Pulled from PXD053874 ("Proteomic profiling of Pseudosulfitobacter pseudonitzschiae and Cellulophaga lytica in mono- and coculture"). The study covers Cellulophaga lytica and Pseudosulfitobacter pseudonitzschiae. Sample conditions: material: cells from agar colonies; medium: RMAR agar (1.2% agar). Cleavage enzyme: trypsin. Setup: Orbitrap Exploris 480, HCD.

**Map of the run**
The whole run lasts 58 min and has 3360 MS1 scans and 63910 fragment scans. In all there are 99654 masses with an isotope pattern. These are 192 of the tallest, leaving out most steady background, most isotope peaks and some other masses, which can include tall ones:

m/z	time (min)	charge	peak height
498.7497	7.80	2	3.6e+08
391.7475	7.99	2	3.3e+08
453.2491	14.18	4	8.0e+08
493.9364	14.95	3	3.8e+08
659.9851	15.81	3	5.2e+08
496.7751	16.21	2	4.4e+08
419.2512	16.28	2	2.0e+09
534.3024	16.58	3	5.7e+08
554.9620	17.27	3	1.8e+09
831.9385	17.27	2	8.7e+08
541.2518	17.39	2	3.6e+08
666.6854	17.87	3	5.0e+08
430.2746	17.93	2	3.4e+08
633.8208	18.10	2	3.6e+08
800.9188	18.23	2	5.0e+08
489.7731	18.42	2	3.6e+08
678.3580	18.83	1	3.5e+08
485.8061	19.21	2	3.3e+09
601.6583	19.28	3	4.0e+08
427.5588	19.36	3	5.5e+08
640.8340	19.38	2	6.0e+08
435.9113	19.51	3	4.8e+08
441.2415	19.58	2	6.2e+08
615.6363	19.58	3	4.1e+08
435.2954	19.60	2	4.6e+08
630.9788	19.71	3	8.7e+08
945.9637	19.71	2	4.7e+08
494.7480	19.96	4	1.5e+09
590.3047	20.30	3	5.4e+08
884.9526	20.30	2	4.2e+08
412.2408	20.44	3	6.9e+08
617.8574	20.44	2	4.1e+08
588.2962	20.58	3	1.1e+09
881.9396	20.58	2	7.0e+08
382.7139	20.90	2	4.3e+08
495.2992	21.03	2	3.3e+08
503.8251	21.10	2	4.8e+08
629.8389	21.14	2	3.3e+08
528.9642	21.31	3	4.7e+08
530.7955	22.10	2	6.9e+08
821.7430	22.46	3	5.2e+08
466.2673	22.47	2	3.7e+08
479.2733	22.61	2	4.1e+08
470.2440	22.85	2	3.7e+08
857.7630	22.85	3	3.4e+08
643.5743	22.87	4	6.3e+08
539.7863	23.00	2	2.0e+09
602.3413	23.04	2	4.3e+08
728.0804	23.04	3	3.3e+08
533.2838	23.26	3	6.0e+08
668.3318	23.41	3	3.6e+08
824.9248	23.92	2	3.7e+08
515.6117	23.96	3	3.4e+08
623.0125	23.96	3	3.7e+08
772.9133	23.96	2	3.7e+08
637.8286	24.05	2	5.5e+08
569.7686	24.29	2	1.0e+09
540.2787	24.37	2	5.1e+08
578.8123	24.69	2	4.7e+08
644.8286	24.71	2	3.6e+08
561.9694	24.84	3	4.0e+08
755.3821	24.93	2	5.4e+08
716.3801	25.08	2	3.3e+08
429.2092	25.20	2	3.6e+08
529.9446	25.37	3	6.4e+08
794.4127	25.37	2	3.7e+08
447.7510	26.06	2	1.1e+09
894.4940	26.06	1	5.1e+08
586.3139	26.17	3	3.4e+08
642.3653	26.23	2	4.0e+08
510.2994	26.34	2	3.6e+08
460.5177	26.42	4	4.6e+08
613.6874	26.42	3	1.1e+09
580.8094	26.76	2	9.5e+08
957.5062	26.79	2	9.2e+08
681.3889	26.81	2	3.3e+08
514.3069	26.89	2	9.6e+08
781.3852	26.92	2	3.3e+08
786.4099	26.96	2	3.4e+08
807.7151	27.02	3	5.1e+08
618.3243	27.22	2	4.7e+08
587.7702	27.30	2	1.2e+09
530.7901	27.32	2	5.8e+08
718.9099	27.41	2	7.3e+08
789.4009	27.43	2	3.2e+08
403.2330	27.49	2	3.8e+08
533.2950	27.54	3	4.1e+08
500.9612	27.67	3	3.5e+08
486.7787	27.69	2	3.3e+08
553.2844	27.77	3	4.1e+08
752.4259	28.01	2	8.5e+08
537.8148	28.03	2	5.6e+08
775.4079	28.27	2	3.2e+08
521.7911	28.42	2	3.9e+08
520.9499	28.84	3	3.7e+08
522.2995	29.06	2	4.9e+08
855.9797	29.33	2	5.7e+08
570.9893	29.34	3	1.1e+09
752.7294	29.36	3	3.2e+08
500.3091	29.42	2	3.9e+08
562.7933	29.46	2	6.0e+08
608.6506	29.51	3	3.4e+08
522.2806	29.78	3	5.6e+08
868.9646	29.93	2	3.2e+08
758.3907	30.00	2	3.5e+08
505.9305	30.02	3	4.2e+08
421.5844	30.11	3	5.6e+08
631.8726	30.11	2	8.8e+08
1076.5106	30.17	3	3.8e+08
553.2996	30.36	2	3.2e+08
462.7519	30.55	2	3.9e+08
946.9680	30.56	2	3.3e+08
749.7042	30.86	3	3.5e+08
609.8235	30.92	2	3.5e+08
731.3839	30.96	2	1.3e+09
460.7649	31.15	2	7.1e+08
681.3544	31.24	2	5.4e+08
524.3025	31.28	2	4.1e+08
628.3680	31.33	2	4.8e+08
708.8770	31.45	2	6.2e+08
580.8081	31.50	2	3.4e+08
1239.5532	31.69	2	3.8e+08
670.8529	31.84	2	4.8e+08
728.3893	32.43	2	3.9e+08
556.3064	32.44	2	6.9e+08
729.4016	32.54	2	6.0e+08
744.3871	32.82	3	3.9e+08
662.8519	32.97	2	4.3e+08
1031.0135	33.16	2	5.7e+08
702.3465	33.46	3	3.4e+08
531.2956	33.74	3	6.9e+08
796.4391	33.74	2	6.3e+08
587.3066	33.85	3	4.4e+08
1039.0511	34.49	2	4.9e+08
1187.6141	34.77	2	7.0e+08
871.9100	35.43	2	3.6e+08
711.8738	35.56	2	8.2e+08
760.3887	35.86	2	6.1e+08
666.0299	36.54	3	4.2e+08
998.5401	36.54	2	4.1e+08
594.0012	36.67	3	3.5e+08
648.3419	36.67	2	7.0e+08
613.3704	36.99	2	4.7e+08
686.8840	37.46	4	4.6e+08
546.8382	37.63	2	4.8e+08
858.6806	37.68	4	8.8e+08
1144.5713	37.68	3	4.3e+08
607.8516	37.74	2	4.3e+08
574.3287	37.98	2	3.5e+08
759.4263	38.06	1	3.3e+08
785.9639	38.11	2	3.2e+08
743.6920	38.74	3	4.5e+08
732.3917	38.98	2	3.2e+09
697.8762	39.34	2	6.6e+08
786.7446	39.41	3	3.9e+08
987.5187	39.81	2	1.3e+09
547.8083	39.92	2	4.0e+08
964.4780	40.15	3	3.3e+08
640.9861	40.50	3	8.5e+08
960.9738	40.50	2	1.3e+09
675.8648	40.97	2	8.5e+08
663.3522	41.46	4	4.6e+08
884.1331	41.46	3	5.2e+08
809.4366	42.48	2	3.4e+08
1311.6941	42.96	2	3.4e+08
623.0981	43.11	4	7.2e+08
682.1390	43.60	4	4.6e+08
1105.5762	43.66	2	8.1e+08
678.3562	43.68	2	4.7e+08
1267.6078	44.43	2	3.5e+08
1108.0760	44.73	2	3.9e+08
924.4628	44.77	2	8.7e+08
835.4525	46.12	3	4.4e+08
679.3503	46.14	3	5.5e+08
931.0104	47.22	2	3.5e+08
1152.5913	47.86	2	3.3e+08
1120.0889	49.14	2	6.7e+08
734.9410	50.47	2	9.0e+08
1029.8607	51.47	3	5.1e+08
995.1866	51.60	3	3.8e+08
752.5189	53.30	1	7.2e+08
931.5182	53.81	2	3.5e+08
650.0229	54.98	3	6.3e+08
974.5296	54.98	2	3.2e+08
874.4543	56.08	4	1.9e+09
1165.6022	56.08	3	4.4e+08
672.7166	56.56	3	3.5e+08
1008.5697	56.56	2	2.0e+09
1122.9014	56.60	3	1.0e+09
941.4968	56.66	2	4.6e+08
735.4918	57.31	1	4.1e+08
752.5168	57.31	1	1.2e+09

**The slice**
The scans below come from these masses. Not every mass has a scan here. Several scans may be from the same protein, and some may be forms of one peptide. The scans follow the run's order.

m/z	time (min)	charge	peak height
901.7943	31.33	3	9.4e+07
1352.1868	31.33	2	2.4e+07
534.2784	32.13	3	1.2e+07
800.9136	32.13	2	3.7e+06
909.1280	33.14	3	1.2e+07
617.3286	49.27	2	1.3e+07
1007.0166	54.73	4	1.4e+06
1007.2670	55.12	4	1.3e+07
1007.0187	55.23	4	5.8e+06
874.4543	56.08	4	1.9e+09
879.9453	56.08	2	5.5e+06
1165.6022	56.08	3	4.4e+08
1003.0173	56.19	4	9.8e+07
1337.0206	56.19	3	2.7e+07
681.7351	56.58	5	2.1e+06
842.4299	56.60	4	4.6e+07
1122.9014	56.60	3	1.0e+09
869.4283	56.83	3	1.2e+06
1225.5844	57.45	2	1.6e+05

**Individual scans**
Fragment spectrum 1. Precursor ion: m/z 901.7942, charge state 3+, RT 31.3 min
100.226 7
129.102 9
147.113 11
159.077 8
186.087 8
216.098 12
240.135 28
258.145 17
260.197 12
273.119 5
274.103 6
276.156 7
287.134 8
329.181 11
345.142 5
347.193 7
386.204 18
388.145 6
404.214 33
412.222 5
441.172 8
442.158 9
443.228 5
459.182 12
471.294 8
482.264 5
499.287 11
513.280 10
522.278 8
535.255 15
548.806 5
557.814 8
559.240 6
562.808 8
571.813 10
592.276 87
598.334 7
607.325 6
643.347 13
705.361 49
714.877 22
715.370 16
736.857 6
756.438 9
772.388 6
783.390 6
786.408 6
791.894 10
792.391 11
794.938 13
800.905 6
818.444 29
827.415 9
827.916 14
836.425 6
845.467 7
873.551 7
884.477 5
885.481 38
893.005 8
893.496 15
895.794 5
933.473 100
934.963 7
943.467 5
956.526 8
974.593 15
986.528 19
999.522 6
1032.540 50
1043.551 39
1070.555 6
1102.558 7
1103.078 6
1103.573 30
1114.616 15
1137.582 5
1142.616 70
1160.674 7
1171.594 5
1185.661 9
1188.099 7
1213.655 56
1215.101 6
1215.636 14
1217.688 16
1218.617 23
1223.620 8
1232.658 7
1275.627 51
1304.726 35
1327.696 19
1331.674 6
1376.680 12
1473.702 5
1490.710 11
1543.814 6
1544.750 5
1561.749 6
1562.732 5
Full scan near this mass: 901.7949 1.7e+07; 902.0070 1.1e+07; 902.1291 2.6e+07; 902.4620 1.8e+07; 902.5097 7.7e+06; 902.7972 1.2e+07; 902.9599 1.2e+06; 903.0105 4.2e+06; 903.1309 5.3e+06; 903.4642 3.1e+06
Marked peaks:
y1-H2O: 129.102
y1: 147.113
b2: 159.077
internal AN: 186.087
internal NT: 216.098
b3-H2O: 240.135
b3: 258.145
internal NTG: 273.119
internal TGD: 274.103
y2: 276.156
internal ANT: 287.134
b4: 329.181
internal TGDA: 345.142
y3: 347.193
y4-H2O: 386.204
internal NTGD: 388.145
y4: 404.214
b5-H2O: 412.222
b11++: 522.278
y5: 535.255
b12-H2O++: 562.808
b12++: 571.813
y6: 592.276
b7: 643.347
y7: 705.361
b15++: 714.877
y15-H2O++: 736.857
b8: 756.438
b17-H2O++: 791.894
b17-NH3++: 792.391
b17++: 800.905
y8: 818.444
b18-H2O++: 827.415
b18-H2O++ isotope: 827.916
b18++: 836.425
b9: 885.481
parent-H2O+++: 895.794
y9: 933.473
b20-NH3++: 934.963
b20++: 943.467
b10: 986.528
y10: 1032.540
b11: 1043.551
y11: 1103.573
a12: 1114.616
y23++: 1137.582
b12: 1142.616
a13: 1185.661
y24++: 1188.099
b13: 1213.655
y25-NH3++: 1215.101
y25++: 1223.620
y13: 1275.627
b14: 1327.696
y14: 1376.680
y15-NH3: 1473.702
y15: 1490.710
y16: 1561.749
Sequence: GTVATGRIETGVANTGDAVDIIGMGAEK
How sure: 99%
Protein: Elongation factor Tu (tuf, F0RA37)
Likely interfering peptide: LTGNISGWTSAKDVILK (2+, m/z 902.00): y2 260.197, b5 499.287, y9 974.593, y10 1160.674, y11 1217.688, y12 1304.726, b15 1543.814

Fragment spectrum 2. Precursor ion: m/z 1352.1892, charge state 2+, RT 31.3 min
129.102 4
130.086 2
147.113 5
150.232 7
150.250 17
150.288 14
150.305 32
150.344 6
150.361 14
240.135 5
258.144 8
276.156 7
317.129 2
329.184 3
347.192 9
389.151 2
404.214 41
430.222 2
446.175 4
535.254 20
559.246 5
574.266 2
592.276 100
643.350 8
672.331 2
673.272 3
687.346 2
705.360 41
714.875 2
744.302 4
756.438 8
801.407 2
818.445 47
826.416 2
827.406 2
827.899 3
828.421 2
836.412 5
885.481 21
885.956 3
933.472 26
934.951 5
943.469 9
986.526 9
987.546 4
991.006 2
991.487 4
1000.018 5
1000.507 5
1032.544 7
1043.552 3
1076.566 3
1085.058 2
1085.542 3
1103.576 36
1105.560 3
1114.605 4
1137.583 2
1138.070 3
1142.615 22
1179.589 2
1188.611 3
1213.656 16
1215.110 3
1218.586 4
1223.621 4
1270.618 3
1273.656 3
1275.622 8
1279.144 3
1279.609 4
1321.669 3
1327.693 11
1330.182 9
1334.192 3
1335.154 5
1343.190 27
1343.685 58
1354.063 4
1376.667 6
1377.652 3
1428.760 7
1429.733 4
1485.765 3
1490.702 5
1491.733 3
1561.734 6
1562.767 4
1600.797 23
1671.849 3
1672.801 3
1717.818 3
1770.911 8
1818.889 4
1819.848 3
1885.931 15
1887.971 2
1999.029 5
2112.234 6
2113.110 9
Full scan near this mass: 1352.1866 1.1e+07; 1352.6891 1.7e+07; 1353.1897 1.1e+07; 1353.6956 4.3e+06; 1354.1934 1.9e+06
The same neutral mass as scan 1, in a different charge state and at about the same time. The peaks in common include scan 1's y10, y11, y13, y14, y15, y16, y23++ and y25++.
Marked peaks:
y1-H2O: 129.102
y1-NH3: 130.086
y1: 147.113
b3-H2O: 240.135
b3: 258.144
y2: 276.156
internal GMGA: 317.129
b4: 329.184
y3: 347.192
internal MGAE: 389.151
y4: 404.214
b5: 430.222
y5: 535.254
y6-H2O: 574.266
y6: 592.276
b7: 643.350
y7-H2O: 687.346
y7: 705.360
b15++: 714.875
b8: 756.438
y8-NH3: 801.407
y8: 818.445
b18-H2O++: 827.406
b18-NH3++: 827.899
b18++: 836.412
b9: 885.481
b19++: 885.956
y9: 933.472
b20-NH3++: 934.951
b20++: 943.469
b10: 986.526
b21-H2O++: 991.006
b21-NH3++: 991.487
b21++: 1000.018
y10: 1032.544
b11: 1043.552
b23-NH3++: 1076.566
b23++: 1085.058
y11: 1103.576
y23++: 1137.583
b12: 1142.615
y24-NH3++: 1179.589
b13: 1213.656
y25-NH3++: 1215.110
y12: 1218.586
y25++: 1223.621
b27-NH3++: 1270.618
y13: 1275.622
b27++: 1279.144
b14: 1327.693
parent-H2O++: 1343.190
parent-NH3++: 1343.685
y14: 1376.667
b15: 1428.760
b16: 1485.765
y15: 1490.702
y16: 1561.734
b17: 1600.797
b18: 1671.849
y18: 1717.818
b19: 1770.911
y19: 1818.889
b20: 1885.931
b21: 1999.029
Sequence: GTVATGRIETGVANTGDAVDIIGMGAEK
How sure: 99%
Protein: Elongation factor Tu (tuf, F0RA37)

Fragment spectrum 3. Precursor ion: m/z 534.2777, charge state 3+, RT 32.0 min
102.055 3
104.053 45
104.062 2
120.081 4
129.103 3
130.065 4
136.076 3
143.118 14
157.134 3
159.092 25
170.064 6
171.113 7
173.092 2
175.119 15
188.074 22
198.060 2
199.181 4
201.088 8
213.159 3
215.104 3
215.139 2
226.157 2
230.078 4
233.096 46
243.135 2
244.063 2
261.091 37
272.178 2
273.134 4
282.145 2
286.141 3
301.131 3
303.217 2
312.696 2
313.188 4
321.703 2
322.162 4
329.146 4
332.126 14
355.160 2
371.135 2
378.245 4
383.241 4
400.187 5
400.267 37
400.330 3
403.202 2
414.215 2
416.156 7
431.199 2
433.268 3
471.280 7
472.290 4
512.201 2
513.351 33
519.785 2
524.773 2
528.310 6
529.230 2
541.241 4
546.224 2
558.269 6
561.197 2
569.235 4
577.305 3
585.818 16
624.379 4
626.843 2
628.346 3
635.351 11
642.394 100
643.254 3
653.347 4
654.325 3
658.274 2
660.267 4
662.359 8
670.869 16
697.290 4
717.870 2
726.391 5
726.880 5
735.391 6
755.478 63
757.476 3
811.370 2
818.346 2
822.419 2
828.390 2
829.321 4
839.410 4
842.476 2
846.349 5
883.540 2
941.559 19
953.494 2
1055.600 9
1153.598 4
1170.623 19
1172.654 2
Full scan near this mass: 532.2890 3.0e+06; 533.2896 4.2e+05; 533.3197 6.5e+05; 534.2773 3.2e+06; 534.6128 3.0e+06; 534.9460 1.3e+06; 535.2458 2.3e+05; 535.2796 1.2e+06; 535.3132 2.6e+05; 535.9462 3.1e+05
Marked peaks:
imm E: 102.055
imm M: 104.053
internal AV-CO: 143.118
imm W: 159.092
internal AV: 171.113
internal EA-CO: 173.092
y1: 175.119
internal EA: 201.088
internal VD: 215.104
internal IE-CO: 215.139
internal PK: 226.157
internal DN: 230.078
a2: 233.096
internal IE: 243.135
b2: 261.091
internal NW-CO: 273.134
internal AVD: 286.141
internal NW: 301.131
y2: 303.217
y5-H2O++: 312.696
y5-NH3++: 313.188
y5++: 321.703
internal VDN: 329.146
b3: 332.126
y6++: 378.245
y3-NH3: 383.241
y3: 400.267
a4: 403.202
internal NWI: 414.215
internal DNW: 416.156
b4: 431.199
y7++: 471.280
y4: 513.351
y8-NH3++: 519.785
y8++: 528.310
b5: 546.224
y9-NH3++: 577.305
y9++: 585.818
y5-H2O: 624.379
y10-NH3++: 626.843
y10++: 635.351
y5: 642.394
b6: 660.267
y11-NH3++: 662.359
y11++: 670.869
y12-H2O++: 726.391
y12-NH3++: 726.880
y12++: 735.391
y6: 755.478
a7: 818.346
b7-NH3: 829.321
b7: 846.349
y7: 941.559
y8: 1055.600
y9-NH3: 1153.598
y9: 1170.623
Sequence: MEAVDNWIELPKR
How sure: 99%
Protein: Elongation factor Tu (tuf, F0RA37)

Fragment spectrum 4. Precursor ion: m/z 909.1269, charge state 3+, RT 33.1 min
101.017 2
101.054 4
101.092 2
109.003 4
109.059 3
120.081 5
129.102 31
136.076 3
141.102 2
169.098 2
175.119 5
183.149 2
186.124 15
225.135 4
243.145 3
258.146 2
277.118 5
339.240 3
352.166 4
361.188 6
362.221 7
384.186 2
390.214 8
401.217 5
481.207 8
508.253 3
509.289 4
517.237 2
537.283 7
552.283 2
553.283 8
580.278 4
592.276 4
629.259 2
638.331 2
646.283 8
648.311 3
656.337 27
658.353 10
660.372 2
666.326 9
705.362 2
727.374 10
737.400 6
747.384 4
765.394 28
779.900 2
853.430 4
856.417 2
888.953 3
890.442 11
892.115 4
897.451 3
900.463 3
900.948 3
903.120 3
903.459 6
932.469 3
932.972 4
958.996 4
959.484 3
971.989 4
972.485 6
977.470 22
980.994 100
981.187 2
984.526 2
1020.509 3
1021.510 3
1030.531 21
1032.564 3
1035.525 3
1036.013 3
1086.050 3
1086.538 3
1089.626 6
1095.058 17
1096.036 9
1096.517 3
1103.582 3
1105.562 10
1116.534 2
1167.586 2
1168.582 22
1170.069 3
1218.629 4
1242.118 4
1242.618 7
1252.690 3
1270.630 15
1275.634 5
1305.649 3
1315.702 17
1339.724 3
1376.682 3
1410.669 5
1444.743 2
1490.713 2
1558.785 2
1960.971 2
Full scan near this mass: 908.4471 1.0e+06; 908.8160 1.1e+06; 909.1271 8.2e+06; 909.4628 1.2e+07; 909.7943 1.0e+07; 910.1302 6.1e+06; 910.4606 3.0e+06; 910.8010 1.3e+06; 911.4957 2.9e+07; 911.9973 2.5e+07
Marked peaks:
y1-H2O: 129.102
b3: 258.146
y8-NH3++: 401.217
y10-NH3++: 508.253
y5-H2O: 517.237
y11++: 552.283
y6: 592.276
b14-H2O++: 666.326
y7: 705.362
b9-NH3: 890.442
y19-H2O++: 900.948
parent-H2O+++: 903.120
parent-NH3+++: 903.459
y11-NH3: 1086.538
b23++: 1096.036
y11: 1103.582
b13-NH3: 1218.629
y13: 1275.634
y14: 1376.682
y15: 1490.713
Sequence: GTVATGRIETGVANTGDAVDIIGMGAEK, carrying a sodium ion in place of a proton (+21.982 Da) at an undetermined site
How sure: 40%
Protein: Elongation factor Tu (tuf, F0RA37), if the peptide is right

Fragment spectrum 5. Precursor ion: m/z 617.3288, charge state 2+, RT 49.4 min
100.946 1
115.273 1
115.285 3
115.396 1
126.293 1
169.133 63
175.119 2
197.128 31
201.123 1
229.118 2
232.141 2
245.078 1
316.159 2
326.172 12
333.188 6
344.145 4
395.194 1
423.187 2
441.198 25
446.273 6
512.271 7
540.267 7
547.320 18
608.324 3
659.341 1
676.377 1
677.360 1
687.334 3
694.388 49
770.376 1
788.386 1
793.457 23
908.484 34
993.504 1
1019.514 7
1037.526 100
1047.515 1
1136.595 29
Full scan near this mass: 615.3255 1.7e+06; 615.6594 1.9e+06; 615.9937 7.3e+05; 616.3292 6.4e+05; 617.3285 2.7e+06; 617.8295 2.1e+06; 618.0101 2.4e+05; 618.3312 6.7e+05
Marked peaks:
a2: 169.133
y1: 175.119
b2: 197.128
internal VE-CO: 201.123
internal VE: 229.118
y2: 232.141
internal ED: 245.078
y3-NH3: 316.159
b3: 326.172
y3: 333.188
internal VED: 344.145
b4-H2O: 423.187
b4: 441.198
y4: 446.273
a5: 512.271
b5: 540.267
y5: 547.320
parent-H2O++: 608.324
a6: 659.341
y6-H2O: 676.377
y6-NH3: 677.360
b6: 687.334
y6: 694.388
b7-H2O: 770.376
b7: 788.386
y7: 793.457
y8: 908.484
y9-H2O: 1019.514
y9: 1037.526
y10: 1136.595
Sequence: PVEDVFTITGR
How sure: 99%
Protein: Elongation factor Tu (tuf, F0RA37)

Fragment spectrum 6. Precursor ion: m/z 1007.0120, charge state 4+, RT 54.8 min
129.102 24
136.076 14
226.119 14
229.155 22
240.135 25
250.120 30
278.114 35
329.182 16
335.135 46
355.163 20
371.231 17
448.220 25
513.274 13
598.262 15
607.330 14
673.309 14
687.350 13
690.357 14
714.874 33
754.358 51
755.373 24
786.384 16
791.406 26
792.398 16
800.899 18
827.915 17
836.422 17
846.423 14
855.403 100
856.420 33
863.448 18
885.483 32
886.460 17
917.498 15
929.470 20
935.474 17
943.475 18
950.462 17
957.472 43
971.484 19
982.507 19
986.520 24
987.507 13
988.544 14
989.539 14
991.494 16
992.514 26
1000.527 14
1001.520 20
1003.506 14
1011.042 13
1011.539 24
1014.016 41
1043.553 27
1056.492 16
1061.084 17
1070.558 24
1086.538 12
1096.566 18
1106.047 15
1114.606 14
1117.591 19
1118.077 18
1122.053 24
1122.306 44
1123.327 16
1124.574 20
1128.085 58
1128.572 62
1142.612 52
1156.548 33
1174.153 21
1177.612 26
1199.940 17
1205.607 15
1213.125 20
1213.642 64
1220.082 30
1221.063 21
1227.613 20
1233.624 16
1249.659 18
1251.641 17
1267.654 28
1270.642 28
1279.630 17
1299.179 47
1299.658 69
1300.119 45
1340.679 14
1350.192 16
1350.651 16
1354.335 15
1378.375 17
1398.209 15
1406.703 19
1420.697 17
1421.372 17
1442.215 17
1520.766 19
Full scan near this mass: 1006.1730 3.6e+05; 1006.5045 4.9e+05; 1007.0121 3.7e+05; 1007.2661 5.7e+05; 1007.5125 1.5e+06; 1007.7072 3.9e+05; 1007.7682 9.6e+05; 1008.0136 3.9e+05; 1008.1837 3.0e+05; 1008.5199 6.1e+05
Compared with scan 2, the neutral mass is about 1321.66 Da heavier. Shared peaks include that scan's b9, b10, b11, b12, b13, b15++, b18++ and b20++.
Marked peaks:
b3-H2O: 240.135
b4: 329.182
internal EKL: 371.231
b11-H2O++: 513.274
y4: 598.262
b13++: 607.330
y6-CH4SO: 690.357
b15++: 714.874
y6: 754.358
y7-CH4SO: 791.406
b17-NH3++: 792.398
b17++: 800.899
b18-NH3++: 827.915
b18++: 836.422
y7: 855.403
y16++: 863.448
b9: 885.483
b20++: 943.475
y8-H2O: 950.462
y18++: 957.472
b10: 986.520
b21-NH3++: 991.494
y19++: 1014.016
b11: 1043.553
y20++: 1070.558
y21++: 1128.085
b12: 1142.612
y10: 1156.548
y22++: 1177.612
b26-H2O++: 1205.607
y23++: 1213.125
b13: 1213.642
y11: 1227.613
y24++: 1270.642
y12: 1340.679
y27-NH3++: 1398.209
y27++: 1406.703
y28++: 1442.215
b32-NH3++: 1520.766
Sequence: GTVATGRIETGVANTGDAVDIIGMGAEKLASTITGVEM(ox)FR
How sure: 99%
Protein: Elongation factor Tu (tuf, F0RA37)

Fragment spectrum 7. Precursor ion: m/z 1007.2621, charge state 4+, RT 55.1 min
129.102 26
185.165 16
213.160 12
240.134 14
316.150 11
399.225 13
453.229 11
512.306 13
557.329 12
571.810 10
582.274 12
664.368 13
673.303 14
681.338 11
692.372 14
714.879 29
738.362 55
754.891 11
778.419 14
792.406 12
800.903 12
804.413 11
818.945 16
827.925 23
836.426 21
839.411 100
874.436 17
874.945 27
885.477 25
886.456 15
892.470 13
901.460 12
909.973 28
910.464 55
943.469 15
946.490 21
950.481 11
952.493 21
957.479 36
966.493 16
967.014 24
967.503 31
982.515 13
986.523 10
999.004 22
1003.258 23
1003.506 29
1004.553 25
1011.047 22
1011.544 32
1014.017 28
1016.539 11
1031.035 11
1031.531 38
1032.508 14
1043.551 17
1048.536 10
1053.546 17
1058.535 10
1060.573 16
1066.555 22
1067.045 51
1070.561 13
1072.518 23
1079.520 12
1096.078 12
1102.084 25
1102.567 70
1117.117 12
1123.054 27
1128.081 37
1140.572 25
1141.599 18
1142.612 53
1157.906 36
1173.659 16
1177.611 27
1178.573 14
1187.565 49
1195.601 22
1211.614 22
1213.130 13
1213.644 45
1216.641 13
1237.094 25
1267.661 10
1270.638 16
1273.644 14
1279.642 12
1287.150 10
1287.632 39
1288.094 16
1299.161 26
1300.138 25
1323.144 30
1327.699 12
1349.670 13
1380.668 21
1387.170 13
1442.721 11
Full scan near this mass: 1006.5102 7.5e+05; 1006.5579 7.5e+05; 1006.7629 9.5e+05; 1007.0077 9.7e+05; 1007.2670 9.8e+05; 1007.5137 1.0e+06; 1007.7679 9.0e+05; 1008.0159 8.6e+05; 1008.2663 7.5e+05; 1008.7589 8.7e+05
Marked peaks:
b3-H2O: 240.134
internal AVDI: 399.225
y3: 453.229
b12++: 571.810
y4: 582.274
y5: 681.338
b15++: 714.879
y6: 738.362
b17++: 800.903
b18++: 836.426
y7: 839.411
b9: 885.477
b20++: 943.469
y8: 952.493
y18++: 957.479
y38++++: 967.503
b10: 986.523
y19++: 1014.017
b11: 1043.551
y9: 1053.546
y20++: 1070.561
y21-CH4SO++: 1096.078
y21++: 1128.081
y10: 1140.572
b12: 1142.612
y22++: 1177.611
b25-NH3++: 1178.573
y11: 1211.614
y23++: 1213.130
b13: 1213.644
y24++: 1270.638
b27++: 1287.150
y25++: 1299.161
b14: 1327.699
y26++: 1349.670
Sequence: GTVATGRIETGVANTGDAVDIIGM(ox)GAEKLASTITGVEMFR with an M+1 precursor
How sure: 90%
Protein: Elongation factor Tu (tuf, F0RA37)

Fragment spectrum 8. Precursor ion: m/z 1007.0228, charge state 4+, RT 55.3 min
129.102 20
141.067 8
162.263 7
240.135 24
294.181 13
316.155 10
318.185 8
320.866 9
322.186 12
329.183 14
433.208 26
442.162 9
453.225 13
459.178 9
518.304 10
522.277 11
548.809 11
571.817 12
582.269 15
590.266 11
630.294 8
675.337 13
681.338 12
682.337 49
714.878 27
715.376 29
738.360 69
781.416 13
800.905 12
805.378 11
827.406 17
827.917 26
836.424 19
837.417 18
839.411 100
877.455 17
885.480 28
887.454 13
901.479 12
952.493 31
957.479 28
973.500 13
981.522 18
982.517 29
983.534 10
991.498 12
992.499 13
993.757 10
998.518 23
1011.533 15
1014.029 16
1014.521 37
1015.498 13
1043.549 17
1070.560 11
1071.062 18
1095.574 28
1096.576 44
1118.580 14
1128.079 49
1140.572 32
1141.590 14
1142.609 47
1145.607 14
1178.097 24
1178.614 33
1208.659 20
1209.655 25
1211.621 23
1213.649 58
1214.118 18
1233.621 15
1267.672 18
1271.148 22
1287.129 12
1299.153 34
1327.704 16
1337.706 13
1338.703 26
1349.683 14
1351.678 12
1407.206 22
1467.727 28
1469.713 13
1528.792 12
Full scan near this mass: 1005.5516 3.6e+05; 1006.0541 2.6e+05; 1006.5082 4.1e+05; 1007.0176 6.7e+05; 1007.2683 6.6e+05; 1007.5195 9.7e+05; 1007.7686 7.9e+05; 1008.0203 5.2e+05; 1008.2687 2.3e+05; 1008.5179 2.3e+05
The same precursor as scan 6 and at about the same time. A modification may sit on another residue here, which would move the fragments between the two sites. Shared peaks include scan 6's b13, b15++, b17++, b18++, y18++, y19++, y20++ and y21++.
Marked peaks:
b2-H2O: 141.067
b3-H2O: 240.135
y2: 322.186
b4: 329.183
y3: 453.225
b11++: 522.277
b12++: 571.817
y4: 582.269
y5: 681.338
b15++: 714.878
b15++ isotope: 715.376
y6: 738.360
b17++: 800.905
b18-H2O++: 827.406
b18-NH3++: 827.917
b18++: 836.424
y7: 839.411
b19-NH3++: 877.455
b9: 885.480
y8: 952.493
y18++: 957.479
b31+++: 991.498
y19++: 1014.029
b11: 1043.549
y20++: 1070.560
y20++ isotope: 1071.062
b34+++: 1096.576
y21++: 1128.079
y10: 1140.572
b12: 1142.609
b25-H2O++: 1178.097
y11: 1211.621
b13: 1213.649
b26-NH3++: 1214.118
b27++: 1287.129
y25++: 1299.153
b14: 1327.704
y26++: 1349.683
b32-NH3++: 1528.792
Sequence: GTVATGRIETGVANTGDAVDIIGM(ox)GAEKLASTITGVEMFR
How sure: 90%
Protein: Elongation factor Tu (tuf, F0RA37)
Likely interfering peptide: FGLDLEELNSLVSSDVFK (2+, m/z 1006.51): y2 294.181, b4 433.208, b6 675.337, y6 682.337, y9 981.522, y10 1095.574, y11 1208.659

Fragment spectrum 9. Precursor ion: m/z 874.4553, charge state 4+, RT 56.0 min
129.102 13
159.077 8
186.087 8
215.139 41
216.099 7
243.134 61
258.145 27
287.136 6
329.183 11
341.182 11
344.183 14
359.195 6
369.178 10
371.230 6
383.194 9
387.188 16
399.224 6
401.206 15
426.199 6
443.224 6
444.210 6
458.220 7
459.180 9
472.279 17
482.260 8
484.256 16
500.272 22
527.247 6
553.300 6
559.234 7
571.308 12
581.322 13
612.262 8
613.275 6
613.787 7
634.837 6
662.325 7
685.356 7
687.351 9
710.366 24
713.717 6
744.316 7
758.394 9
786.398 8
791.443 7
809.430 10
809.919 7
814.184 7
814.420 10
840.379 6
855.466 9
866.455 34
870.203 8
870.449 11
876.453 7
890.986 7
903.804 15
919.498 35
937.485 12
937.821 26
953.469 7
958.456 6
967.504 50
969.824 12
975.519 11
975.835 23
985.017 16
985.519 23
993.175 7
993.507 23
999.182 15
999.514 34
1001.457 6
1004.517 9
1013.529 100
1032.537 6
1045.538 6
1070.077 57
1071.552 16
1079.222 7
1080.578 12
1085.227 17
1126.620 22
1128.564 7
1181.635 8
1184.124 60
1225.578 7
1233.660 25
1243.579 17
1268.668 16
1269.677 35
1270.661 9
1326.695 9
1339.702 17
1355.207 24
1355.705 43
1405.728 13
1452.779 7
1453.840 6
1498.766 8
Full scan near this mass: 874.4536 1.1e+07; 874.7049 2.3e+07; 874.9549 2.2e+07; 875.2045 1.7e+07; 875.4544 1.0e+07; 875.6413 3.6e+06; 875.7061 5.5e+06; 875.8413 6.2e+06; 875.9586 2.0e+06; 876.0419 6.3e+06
Marked peaks:
y1-H2O: 129.102
internal TG: 159.077
internal AN: 186.087
a2: 215.139
internal NT: 216.099
b2: 243.134
internal EK: 258.145
internal ANT: 287.136
internal AEK: 329.183
b3: 344.183
internal EKL: 371.230
b4-H2O: 383.194
internal ETGV: 387.188
internal AVDI: 399.224
b4: 401.206
a5: 472.279
b5-H2O: 482.260
y8++: 484.256
b5: 500.272
b6-H2O: 553.300
b6: 571.308
y4: 581.322
y11++: 634.837
b7: 685.356
y5: 710.366
y20+++: 713.717
b8: 786.398
y6: 809.430
y15++: 855.466
y7: 866.455
parent-NH3++++: 870.203
parent-NH3++++ isotope: 870.449
y16++: 890.986
y26+++: 903.804
y17++: 919.498
y27+++: 937.485
y27+++ isotope: 937.821
b10: 958.456
y8: 967.504
y18++: 985.017
y18++ isotope: 985.519
y29+++: 999.182
y29+++ isotope: 999.514
y19-H2O++: 1004.517
y19++: 1013.529
y20++: 1070.077
y9: 1080.578
y21++: 1126.620
b12: 1128.564
y10: 1181.635
y22++: 1184.124
b13-H2O: 1225.578
y23++: 1233.660
b13: 1243.579
y11: 1268.668
y25++: 1326.695
y12: 1339.702
y26++: 1355.207
y26++ isotope: 1355.705
y27++: 1405.728
y13: 1452.779
Sequence: IETGVANTGDAVDIIGMGAEKLASTITGVEMFRK
How sure: 99%
Protein: Elongation factor Tu (tuf, F0RA37)

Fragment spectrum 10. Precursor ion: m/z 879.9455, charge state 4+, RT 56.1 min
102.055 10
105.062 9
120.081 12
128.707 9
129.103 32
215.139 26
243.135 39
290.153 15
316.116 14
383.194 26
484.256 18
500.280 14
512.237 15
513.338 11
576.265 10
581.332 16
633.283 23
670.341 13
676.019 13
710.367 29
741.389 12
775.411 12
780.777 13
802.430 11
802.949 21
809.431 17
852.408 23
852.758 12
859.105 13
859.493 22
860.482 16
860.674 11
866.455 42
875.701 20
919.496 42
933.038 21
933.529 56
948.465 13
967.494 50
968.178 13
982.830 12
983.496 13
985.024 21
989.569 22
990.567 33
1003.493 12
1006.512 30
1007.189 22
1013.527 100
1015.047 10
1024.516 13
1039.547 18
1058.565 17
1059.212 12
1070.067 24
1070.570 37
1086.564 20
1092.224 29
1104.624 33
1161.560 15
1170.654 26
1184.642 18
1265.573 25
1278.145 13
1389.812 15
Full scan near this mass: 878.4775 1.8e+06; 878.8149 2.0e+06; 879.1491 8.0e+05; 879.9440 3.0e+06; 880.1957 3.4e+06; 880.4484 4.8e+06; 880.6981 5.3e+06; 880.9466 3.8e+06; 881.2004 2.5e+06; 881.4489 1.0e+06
Marked peaks:
imm E: 102.055
imm F: 120.081
y1-H2O: 129.103
a2: 215.139
b2: 243.135
b4-H2O: 383.194
y8++: 484.256
b5: 500.280
y4: 581.332
y19+++: 676.019
y5: 710.367
y6: 809.431
y7: 866.455
parent-NH3++++: 875.701
y17++: 919.496
y8: 967.494
y28+++: 982.830
y18++: 985.024
y29+++: 1006.512
y19++: 1013.527
y30+++: 1039.547
y20++: 1070.067
y20++ isotope: 1070.570
y32+++: 1092.224
b13: 1265.573
Sequence: IETGVANTGDAVDIIGMGAEKLASTITGVEMFRK with a sodium ion in place of a proton (+21.982 Da); the site is not settled
How sure: 40%
Protein: Elongation factor Tu (tuf, F0RA37), if the peptide is right

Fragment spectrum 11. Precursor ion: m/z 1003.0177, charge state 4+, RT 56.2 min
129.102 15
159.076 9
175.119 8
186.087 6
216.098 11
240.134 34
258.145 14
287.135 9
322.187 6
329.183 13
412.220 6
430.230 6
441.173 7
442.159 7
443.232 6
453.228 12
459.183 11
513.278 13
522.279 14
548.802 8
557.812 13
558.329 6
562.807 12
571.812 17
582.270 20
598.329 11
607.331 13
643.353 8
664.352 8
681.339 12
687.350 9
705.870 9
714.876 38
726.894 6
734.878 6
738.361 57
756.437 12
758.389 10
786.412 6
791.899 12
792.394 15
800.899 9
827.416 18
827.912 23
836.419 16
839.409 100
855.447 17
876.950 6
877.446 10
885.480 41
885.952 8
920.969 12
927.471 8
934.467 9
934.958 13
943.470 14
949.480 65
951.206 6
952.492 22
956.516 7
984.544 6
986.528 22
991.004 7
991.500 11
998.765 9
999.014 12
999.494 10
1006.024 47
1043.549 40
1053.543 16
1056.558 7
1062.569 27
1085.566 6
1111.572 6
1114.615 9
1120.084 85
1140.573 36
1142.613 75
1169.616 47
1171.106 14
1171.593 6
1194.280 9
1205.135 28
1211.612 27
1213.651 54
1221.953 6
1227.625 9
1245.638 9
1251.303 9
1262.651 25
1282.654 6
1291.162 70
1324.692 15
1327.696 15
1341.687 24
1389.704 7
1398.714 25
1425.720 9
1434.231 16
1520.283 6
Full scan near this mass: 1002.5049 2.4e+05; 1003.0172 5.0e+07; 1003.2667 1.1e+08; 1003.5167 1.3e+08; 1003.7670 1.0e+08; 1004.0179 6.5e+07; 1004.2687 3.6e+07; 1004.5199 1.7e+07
Against scan 6, the neutral mass is about 15.98 Da lighter. Shared peaks include scan 6's b11, b12, b13, b13++, b15++, b17++, b18++ and b20++. Shifted by that mass, divided by the ion's charge: scan 6's y7 to 839.409, y10 to 1140.573, y11 to 1211.612, y12 to 1324.692, y16++ to 855.447.
Marked peaks:
b2: 159.076
y1: 175.119
internal AN: 186.087
internal NT: 216.098
b3-H2O: 240.134
b3: 258.145
internal ANT: 287.135
y2: 322.187
b4: 329.183
b5-H2O: 412.220
b5: 430.230
y3: 453.228
b11-H2O++: 513.278
b11++: 522.279
b12-H2O++: 562.807
b12++: 571.812
y4: 582.270
b13-H2O++: 598.329
b13++: 607.331
b7: 643.353
b14++: 664.352
y5: 681.339
b15-H2O++: 705.870
b15++: 714.876
y13++: 726.894
b16-NH3++: 734.878
y6: 738.361
b8: 756.437
b17-H2O++: 791.899
b17-NH3++: 792.394
b17++: 800.899
b18-H2O++: 827.416
b18-NH3++: 827.912
b18++: 836.419
y7: 839.409
y16++: 855.447
b19-H2O++: 876.950
b19-NH3++: 877.446
b9: 885.480
b19++: 885.952
y17++: 920.969
b20-NH3++: 934.958
b20++: 943.470
y18++: 949.480
y8: 952.492
b10: 986.528
b21-H2O++: 991.004
b21-NH3++: 991.500
parent-NH3++++: 998.765
parent-NH3++++ isotope: 999.014
y19++: 1006.024
b11: 1043.549
y9: 1053.543
b22++: 1056.558
y20++: 1062.569
y21-NH3++: 1111.572
a12: 1114.615
y21++: 1120.084
y10: 1140.573
b12: 1142.613
y22++: 1169.616
y23++: 1205.135
y11: 1211.612
b13: 1213.651
y36+++: 1227.625
y37+++: 1251.303
y24++: 1262.651
y25-NH3++: 1282.654
y25++: 1291.162
y12: 1324.692
b14: 1327.696
y26++: 1341.687
y27-H2O++: 1389.704
y27++: 1398.714
y28++: 1434.231
b32-H2O++: 1520.283
Sequence: GTVATGRIETGVANTGDAVDIIGMGAEKLASTITGVEMFR
How sure: 99%
Protein: Elongation factor Tu (tuf, F0RA37)

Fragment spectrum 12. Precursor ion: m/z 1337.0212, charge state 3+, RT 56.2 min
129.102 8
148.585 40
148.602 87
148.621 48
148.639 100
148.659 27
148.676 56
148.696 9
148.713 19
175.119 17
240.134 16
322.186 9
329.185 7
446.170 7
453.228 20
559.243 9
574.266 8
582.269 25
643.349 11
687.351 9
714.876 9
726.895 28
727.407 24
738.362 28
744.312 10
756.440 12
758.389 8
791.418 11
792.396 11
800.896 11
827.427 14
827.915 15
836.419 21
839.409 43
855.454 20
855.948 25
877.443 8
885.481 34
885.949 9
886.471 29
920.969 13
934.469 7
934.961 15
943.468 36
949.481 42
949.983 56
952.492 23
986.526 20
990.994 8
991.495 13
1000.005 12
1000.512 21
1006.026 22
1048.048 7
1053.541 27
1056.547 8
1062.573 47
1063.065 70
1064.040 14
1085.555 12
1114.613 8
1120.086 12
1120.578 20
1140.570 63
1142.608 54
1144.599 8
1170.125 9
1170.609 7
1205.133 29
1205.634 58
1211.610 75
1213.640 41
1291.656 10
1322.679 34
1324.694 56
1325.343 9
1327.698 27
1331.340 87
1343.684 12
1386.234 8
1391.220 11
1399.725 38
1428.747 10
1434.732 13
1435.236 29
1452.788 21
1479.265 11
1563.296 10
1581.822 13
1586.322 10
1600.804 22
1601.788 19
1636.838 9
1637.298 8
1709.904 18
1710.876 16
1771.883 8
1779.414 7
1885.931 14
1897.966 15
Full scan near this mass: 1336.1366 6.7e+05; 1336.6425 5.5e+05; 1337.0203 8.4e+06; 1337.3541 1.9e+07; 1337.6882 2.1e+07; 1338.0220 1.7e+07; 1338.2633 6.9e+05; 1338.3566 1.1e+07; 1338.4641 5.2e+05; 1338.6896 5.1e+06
Same neutral mass as scan 11, at another charge and at about the same time. Shared peaks include scan 11's y13++, y16++, y17++, y18++, y19++, y20++, y21++ and y23++.
Marked peaks:
y1: 175.119
b3-H2O: 240.134
y2: 322.186
b4: 329.185
y3: 453.228
y4: 582.269
b7: 643.349
b15++: 714.876
y13++: 726.895
y6: 738.362
b8: 756.440
y14++: 791.418
b17-NH3++: 792.396
b17++: 800.896
b18-H2O++: 827.427
b18-NH3++: 827.915
b18++: 836.419
y7: 839.409
y16++: 855.454
y16++ isotope: 855.948
b19-NH3++: 877.443
b9: 885.481
b19++: 885.949
y17++: 920.969
y8-H2O: 934.469
b20-NH3++: 934.961
b20++: 943.468
y18++: 949.481
y18++ isotope: 949.983
y8: 952.492
b10: 986.526
b21-H2O++: 990.994
b21-NH3++: 991.495
b21++: 1000.005
b21++ isotope: 1000.512
y19++: 1006.026
b22-NH3++: 1048.048
y9: 1053.541
b22++: 1056.547
y20++: 1062.573
y21++: 1120.086
y21++ isotope: 1120.578
y10: 1140.570
b12: 1142.608
y23++: 1205.133
y23++ isotope: 1205.634
y11: 1211.610
b13: 1213.640
y12: 1324.694
b14: 1327.698
parent-NH3+++: 1331.340
b29-NH3++: 1391.220
b29++: 1399.725
b15: 1428.747
b30++: 1435.236
y13: 1452.788
y14: 1581.822
b17: 1600.804
y16: 1709.904
b20: 1885.931
y18: 1897.966
Sequence: GTVATGRIETGVANTGDAVDIIGMGAEKLASTITGVEMFR
How sure: 99%
Protein: Elongation factor Tu (tuf, F0RA37)

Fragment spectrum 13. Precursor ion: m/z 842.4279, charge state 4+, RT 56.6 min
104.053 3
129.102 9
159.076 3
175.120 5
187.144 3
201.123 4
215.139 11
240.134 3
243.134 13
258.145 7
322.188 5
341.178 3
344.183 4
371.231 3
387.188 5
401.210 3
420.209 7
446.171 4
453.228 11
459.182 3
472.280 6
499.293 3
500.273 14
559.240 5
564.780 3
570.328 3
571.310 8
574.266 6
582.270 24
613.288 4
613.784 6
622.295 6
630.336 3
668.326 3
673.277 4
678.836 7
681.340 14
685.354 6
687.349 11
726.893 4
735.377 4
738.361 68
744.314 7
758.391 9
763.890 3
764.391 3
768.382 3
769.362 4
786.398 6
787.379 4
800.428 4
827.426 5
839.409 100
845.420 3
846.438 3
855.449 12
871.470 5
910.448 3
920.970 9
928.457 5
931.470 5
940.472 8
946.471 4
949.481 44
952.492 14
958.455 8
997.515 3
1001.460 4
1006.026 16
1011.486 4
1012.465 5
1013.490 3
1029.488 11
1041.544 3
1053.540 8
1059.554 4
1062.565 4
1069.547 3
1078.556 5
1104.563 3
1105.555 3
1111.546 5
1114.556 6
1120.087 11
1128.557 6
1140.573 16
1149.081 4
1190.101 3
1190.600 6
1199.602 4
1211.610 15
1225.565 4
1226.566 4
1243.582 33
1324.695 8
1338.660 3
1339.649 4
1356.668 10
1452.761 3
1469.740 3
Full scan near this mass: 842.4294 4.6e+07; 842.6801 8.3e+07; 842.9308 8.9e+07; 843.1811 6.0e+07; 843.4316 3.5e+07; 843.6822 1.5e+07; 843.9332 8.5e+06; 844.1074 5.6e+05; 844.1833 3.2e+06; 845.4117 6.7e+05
Against scan 9, this peptide measures about 128.11 Da lighter. Shared peaks include that scan's b3, b5, b6, b7, b8, b10, b12 and b13. Moved by the same mass, divided by the ion's charge: that scan's y5 to 582.270 (y4 here), y7 to 738.361 (y6 here), y8 to 839.409 (y7 here), y8++ to 420.209 (y7++ here), y10 to 1053.540 (y9 here).
Marked peaks:
imm M: 104.053
internal TG: 159.076
y1: 175.120
a2: 215.139
internal EK-H2O: 240.134
b2: 243.134
internal EK: 258.145
y2: 322.188
b3: 344.183
internal EKL: 371.231
internal ETGV: 387.188
y7++: 420.209
y3: 453.228
a5: 472.280
b5: 500.273
b6: 571.310
y4: 582.270
b7-NH3: 668.326
y5: 681.340
b7: 685.354
y13++: 726.893
y6: 738.361
b8: 786.398
y7: 839.409
y16-H2O++: 846.438
y16++: 855.449
y17++: 920.970
y18-H2O++: 940.472
y18++: 949.481
y8: 952.492
b10: 958.455
y19-NH3++: 997.515
y19++: 1006.026
b11-NH3: 1012.465
b21-NH3++: 1013.490
b11: 1029.488
y9: 1053.540
y20++: 1062.565
b22-H2O++: 1069.547
b22++: 1078.556
b23-NH3++: 1105.555
y21++: 1120.087
b12: 1128.557
y10: 1140.573
b24-NH3++: 1149.081
b25-NH3++: 1199.602
y11: 1211.610
b13-H2O: 1225.565
b13-NH3: 1226.566
b13: 1243.582
y12: 1324.695
b14-H2O: 1338.660
b14-NH3: 1339.649
b14: 1356.668
b15: 1469.740
Sequence: IETGVANTGDAVDIIGMGAEKLASTITGVEMFR
How sure: 99%
Protein: Elongation factor Tu (tuf, F0RA37)

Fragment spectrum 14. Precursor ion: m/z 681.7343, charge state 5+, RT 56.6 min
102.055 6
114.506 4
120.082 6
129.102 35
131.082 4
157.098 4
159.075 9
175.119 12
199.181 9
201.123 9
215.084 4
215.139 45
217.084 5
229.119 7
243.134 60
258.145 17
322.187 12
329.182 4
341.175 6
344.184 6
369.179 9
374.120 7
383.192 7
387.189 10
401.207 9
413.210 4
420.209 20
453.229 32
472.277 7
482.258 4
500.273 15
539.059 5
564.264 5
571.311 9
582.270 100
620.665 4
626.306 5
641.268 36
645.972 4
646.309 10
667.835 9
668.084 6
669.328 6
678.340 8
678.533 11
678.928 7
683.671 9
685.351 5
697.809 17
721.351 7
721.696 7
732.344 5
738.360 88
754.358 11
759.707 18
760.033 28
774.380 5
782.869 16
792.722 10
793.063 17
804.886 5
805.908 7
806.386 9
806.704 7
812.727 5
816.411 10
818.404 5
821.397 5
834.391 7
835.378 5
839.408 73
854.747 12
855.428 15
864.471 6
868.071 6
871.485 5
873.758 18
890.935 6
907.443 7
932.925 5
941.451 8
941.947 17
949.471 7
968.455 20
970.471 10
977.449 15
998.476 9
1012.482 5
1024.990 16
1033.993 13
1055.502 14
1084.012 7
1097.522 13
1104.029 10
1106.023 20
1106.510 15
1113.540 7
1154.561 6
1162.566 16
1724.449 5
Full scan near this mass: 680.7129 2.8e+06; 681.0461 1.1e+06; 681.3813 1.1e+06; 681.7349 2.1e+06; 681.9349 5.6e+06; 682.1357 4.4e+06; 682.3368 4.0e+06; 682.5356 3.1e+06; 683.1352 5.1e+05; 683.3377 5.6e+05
Marked peaks: no assignments
Sequence: no reliable match

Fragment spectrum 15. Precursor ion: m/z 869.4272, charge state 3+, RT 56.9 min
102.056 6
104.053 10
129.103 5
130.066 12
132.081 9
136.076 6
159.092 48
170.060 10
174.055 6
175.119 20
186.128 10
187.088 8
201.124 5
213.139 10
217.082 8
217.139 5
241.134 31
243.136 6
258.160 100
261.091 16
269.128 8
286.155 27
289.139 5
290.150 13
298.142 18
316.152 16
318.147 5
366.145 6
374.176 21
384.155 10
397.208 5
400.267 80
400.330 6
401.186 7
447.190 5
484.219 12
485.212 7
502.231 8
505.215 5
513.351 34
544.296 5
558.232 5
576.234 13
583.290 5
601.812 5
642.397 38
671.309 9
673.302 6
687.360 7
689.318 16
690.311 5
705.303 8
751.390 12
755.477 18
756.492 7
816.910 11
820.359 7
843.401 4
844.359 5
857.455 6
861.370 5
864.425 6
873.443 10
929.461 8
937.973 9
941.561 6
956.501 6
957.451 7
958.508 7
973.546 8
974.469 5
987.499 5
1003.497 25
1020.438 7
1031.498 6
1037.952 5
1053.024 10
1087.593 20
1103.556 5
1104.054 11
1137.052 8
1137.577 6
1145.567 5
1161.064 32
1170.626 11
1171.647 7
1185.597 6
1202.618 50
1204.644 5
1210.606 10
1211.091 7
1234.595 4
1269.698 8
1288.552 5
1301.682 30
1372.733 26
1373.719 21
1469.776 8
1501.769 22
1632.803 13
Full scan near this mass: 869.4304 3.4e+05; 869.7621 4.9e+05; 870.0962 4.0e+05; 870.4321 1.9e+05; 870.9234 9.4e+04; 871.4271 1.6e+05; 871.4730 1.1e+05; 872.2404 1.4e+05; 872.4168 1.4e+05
Marked peaks:
imm E: 102.056
imm M: 104.053
imm W: 159.092
y1: 175.119
internal TV: 201.124
internal DT: 217.082
internal EL: 243.136
a2: 258.160
internal ME: 261.091
b2: 286.155
internal VDT-H2O: 298.142
internal VDT: 316.152
internal MEL: 374.176
b3: 401.186
internal DTVM: 447.190
b4-H2O: 484.219
b4: 502.231
internal MELM: 505.215
y8++: 544.296
b5-H2O: 583.290
y9++: 601.812
y12++: 751.390
y13++: 816.910
b7: 861.370
y14++: 873.443
y15-NH3++: 929.461
y15++: 937.973
y7: 973.546
b8: 974.469
y16++: 1003.497
y17++: 1053.024
y8: 1087.593
y18++: 1103.556
y18++ isotope: 1104.054
y19++: 1161.064
y9-NH3: 1185.597
y9: 1202.618
y20++: 1210.606
y10: 1301.682
y11: 1372.733
y12: 1501.769
y13: 1632.803
Sequence: WVDTVMELMEAVDNW(ox)IELP(ox)KR
How sure: 90%
Also possible: WVDTVM(ox)ELM(ox)EAVDNWIELPKR - 5%
The peaks do not settle the modification site.
Protein: Elongation factor Tu (tuf, F0RA37)

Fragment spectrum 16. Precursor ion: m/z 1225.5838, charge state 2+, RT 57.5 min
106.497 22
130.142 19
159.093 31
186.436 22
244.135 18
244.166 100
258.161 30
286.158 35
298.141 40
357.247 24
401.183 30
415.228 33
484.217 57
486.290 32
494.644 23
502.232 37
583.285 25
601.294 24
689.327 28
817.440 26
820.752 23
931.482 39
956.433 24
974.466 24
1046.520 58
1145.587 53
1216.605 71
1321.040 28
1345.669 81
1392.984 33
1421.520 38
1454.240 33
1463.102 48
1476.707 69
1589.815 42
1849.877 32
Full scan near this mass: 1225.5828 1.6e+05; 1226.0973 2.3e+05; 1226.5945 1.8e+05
Relative to scan 15, this peptide measures about 156.11 Da lighter. Shared peaks include scan 15's b2, b3, b4 and b8. Shifted by that mass: scan 15's y7 to 817.440 (y6 here), y8 to 931.482 (y7 here), y9 to 1046.520 (y8 here), y10 to 1145.587 (y9 here), y12 to 1345.669 (y11 here).
Marked peaks:
imm W: 159.093
a2: 258.161
b2: 286.158
b3: 401.183
b4-H2O: 484.217
b4: 502.232
b5-H2O: 583.285
b5: 601.294
y6: 817.440
y7: 931.482
b8: 974.466
y8: 1046.520
y9: 1145.587
y11: 1345.669
y12: 1476.707
y15: 1849.877
Sequence: WVDTVMELMEAVDNW(ox)IELP(ox)K
How sure: 80%
Also possible: WVDTVMELM(ox)EAVDNW(ox)IELPK - 15%
The peaks do not settle the modification site.
Protein: Elongation factor Tu (tuf, F0RA37)

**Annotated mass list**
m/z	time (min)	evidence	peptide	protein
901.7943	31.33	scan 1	GTVATGRIETGVANTGDAVDIIGMGAEK	tuf
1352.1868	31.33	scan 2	GTVATGRIETGVANTGDAVDIIGMGAEK	tuf
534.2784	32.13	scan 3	MEAVDNWIELPKR	tuf
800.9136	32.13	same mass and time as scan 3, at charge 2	MEAVDNWIELPKR	tuf
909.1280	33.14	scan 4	GTVATGRIETGVANTGDAVDIIGMGAEK with a sodium ion in place of a proton (+21.982 Da) (unlocalised) (only a guess)	tuf, if the peptide is right
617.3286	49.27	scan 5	PVEDVFTITGR	tuf
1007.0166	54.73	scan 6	GTVATGRIETGVANTGDAVDIIGMGAEKLASTITGVEM(ox)FR	tuf
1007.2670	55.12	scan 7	GTVATGRIETGVANTGDAVDIIGM(ox)GAEKLASTITGVEMFR with an M+1 precursor	tuf
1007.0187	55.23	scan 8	GTVATGRIETGVANTGDAVDIIGM(ox)GAEKLASTITGVEMFR	tuf
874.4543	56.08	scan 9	IETGVANTGDAVDIIGMGAEKLASTITGVEMFRK	tuf
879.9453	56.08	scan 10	IETGVANTGDAVDIIGMGAEKLASTITGVEMFRK + a sodium ion in place of a proton (+21.982 Da) (site open) (only a guess)	tuf, if the peptide is right
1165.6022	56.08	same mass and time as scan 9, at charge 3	IETGVANTGDAVDIIGMGAEKLASTITGVEMFRK	tuf
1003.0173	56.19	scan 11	GTVATGRIETGVANTGDAVDIIGMGAEKLASTITGVEMFR	tuf
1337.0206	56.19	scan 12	GTVATGRIETGVANTGDAVDIIGMGAEKLASTITGVEMFR	tuf
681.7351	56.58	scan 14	not assigned	-
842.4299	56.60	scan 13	IETGVANTGDAVDIIGMGAEKLASTITGVEMFR	tuf
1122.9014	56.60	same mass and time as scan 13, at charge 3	IETGVANTGDAVDIIGMGAEKLASTITGVEMFR	tuf
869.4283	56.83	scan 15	WVDTVMELMEAVDNW(ox)IELP(ox)KR (site uncertain)	tuf
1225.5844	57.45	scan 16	WVDTVMELMEAVDNW(ox)IELP(ox)K (site uncertain)	tuf

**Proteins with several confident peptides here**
- Scans 1, 2, 3, 5, 6, 7, 8, 9, 11, 12, 13, 15 and 16: 8 peptides of Elongation factor Tu (tuf, F0RA37). These scans cover residues 185-205 and 214-265 of its 395 residues. Scans 4 and 10 may belong here too.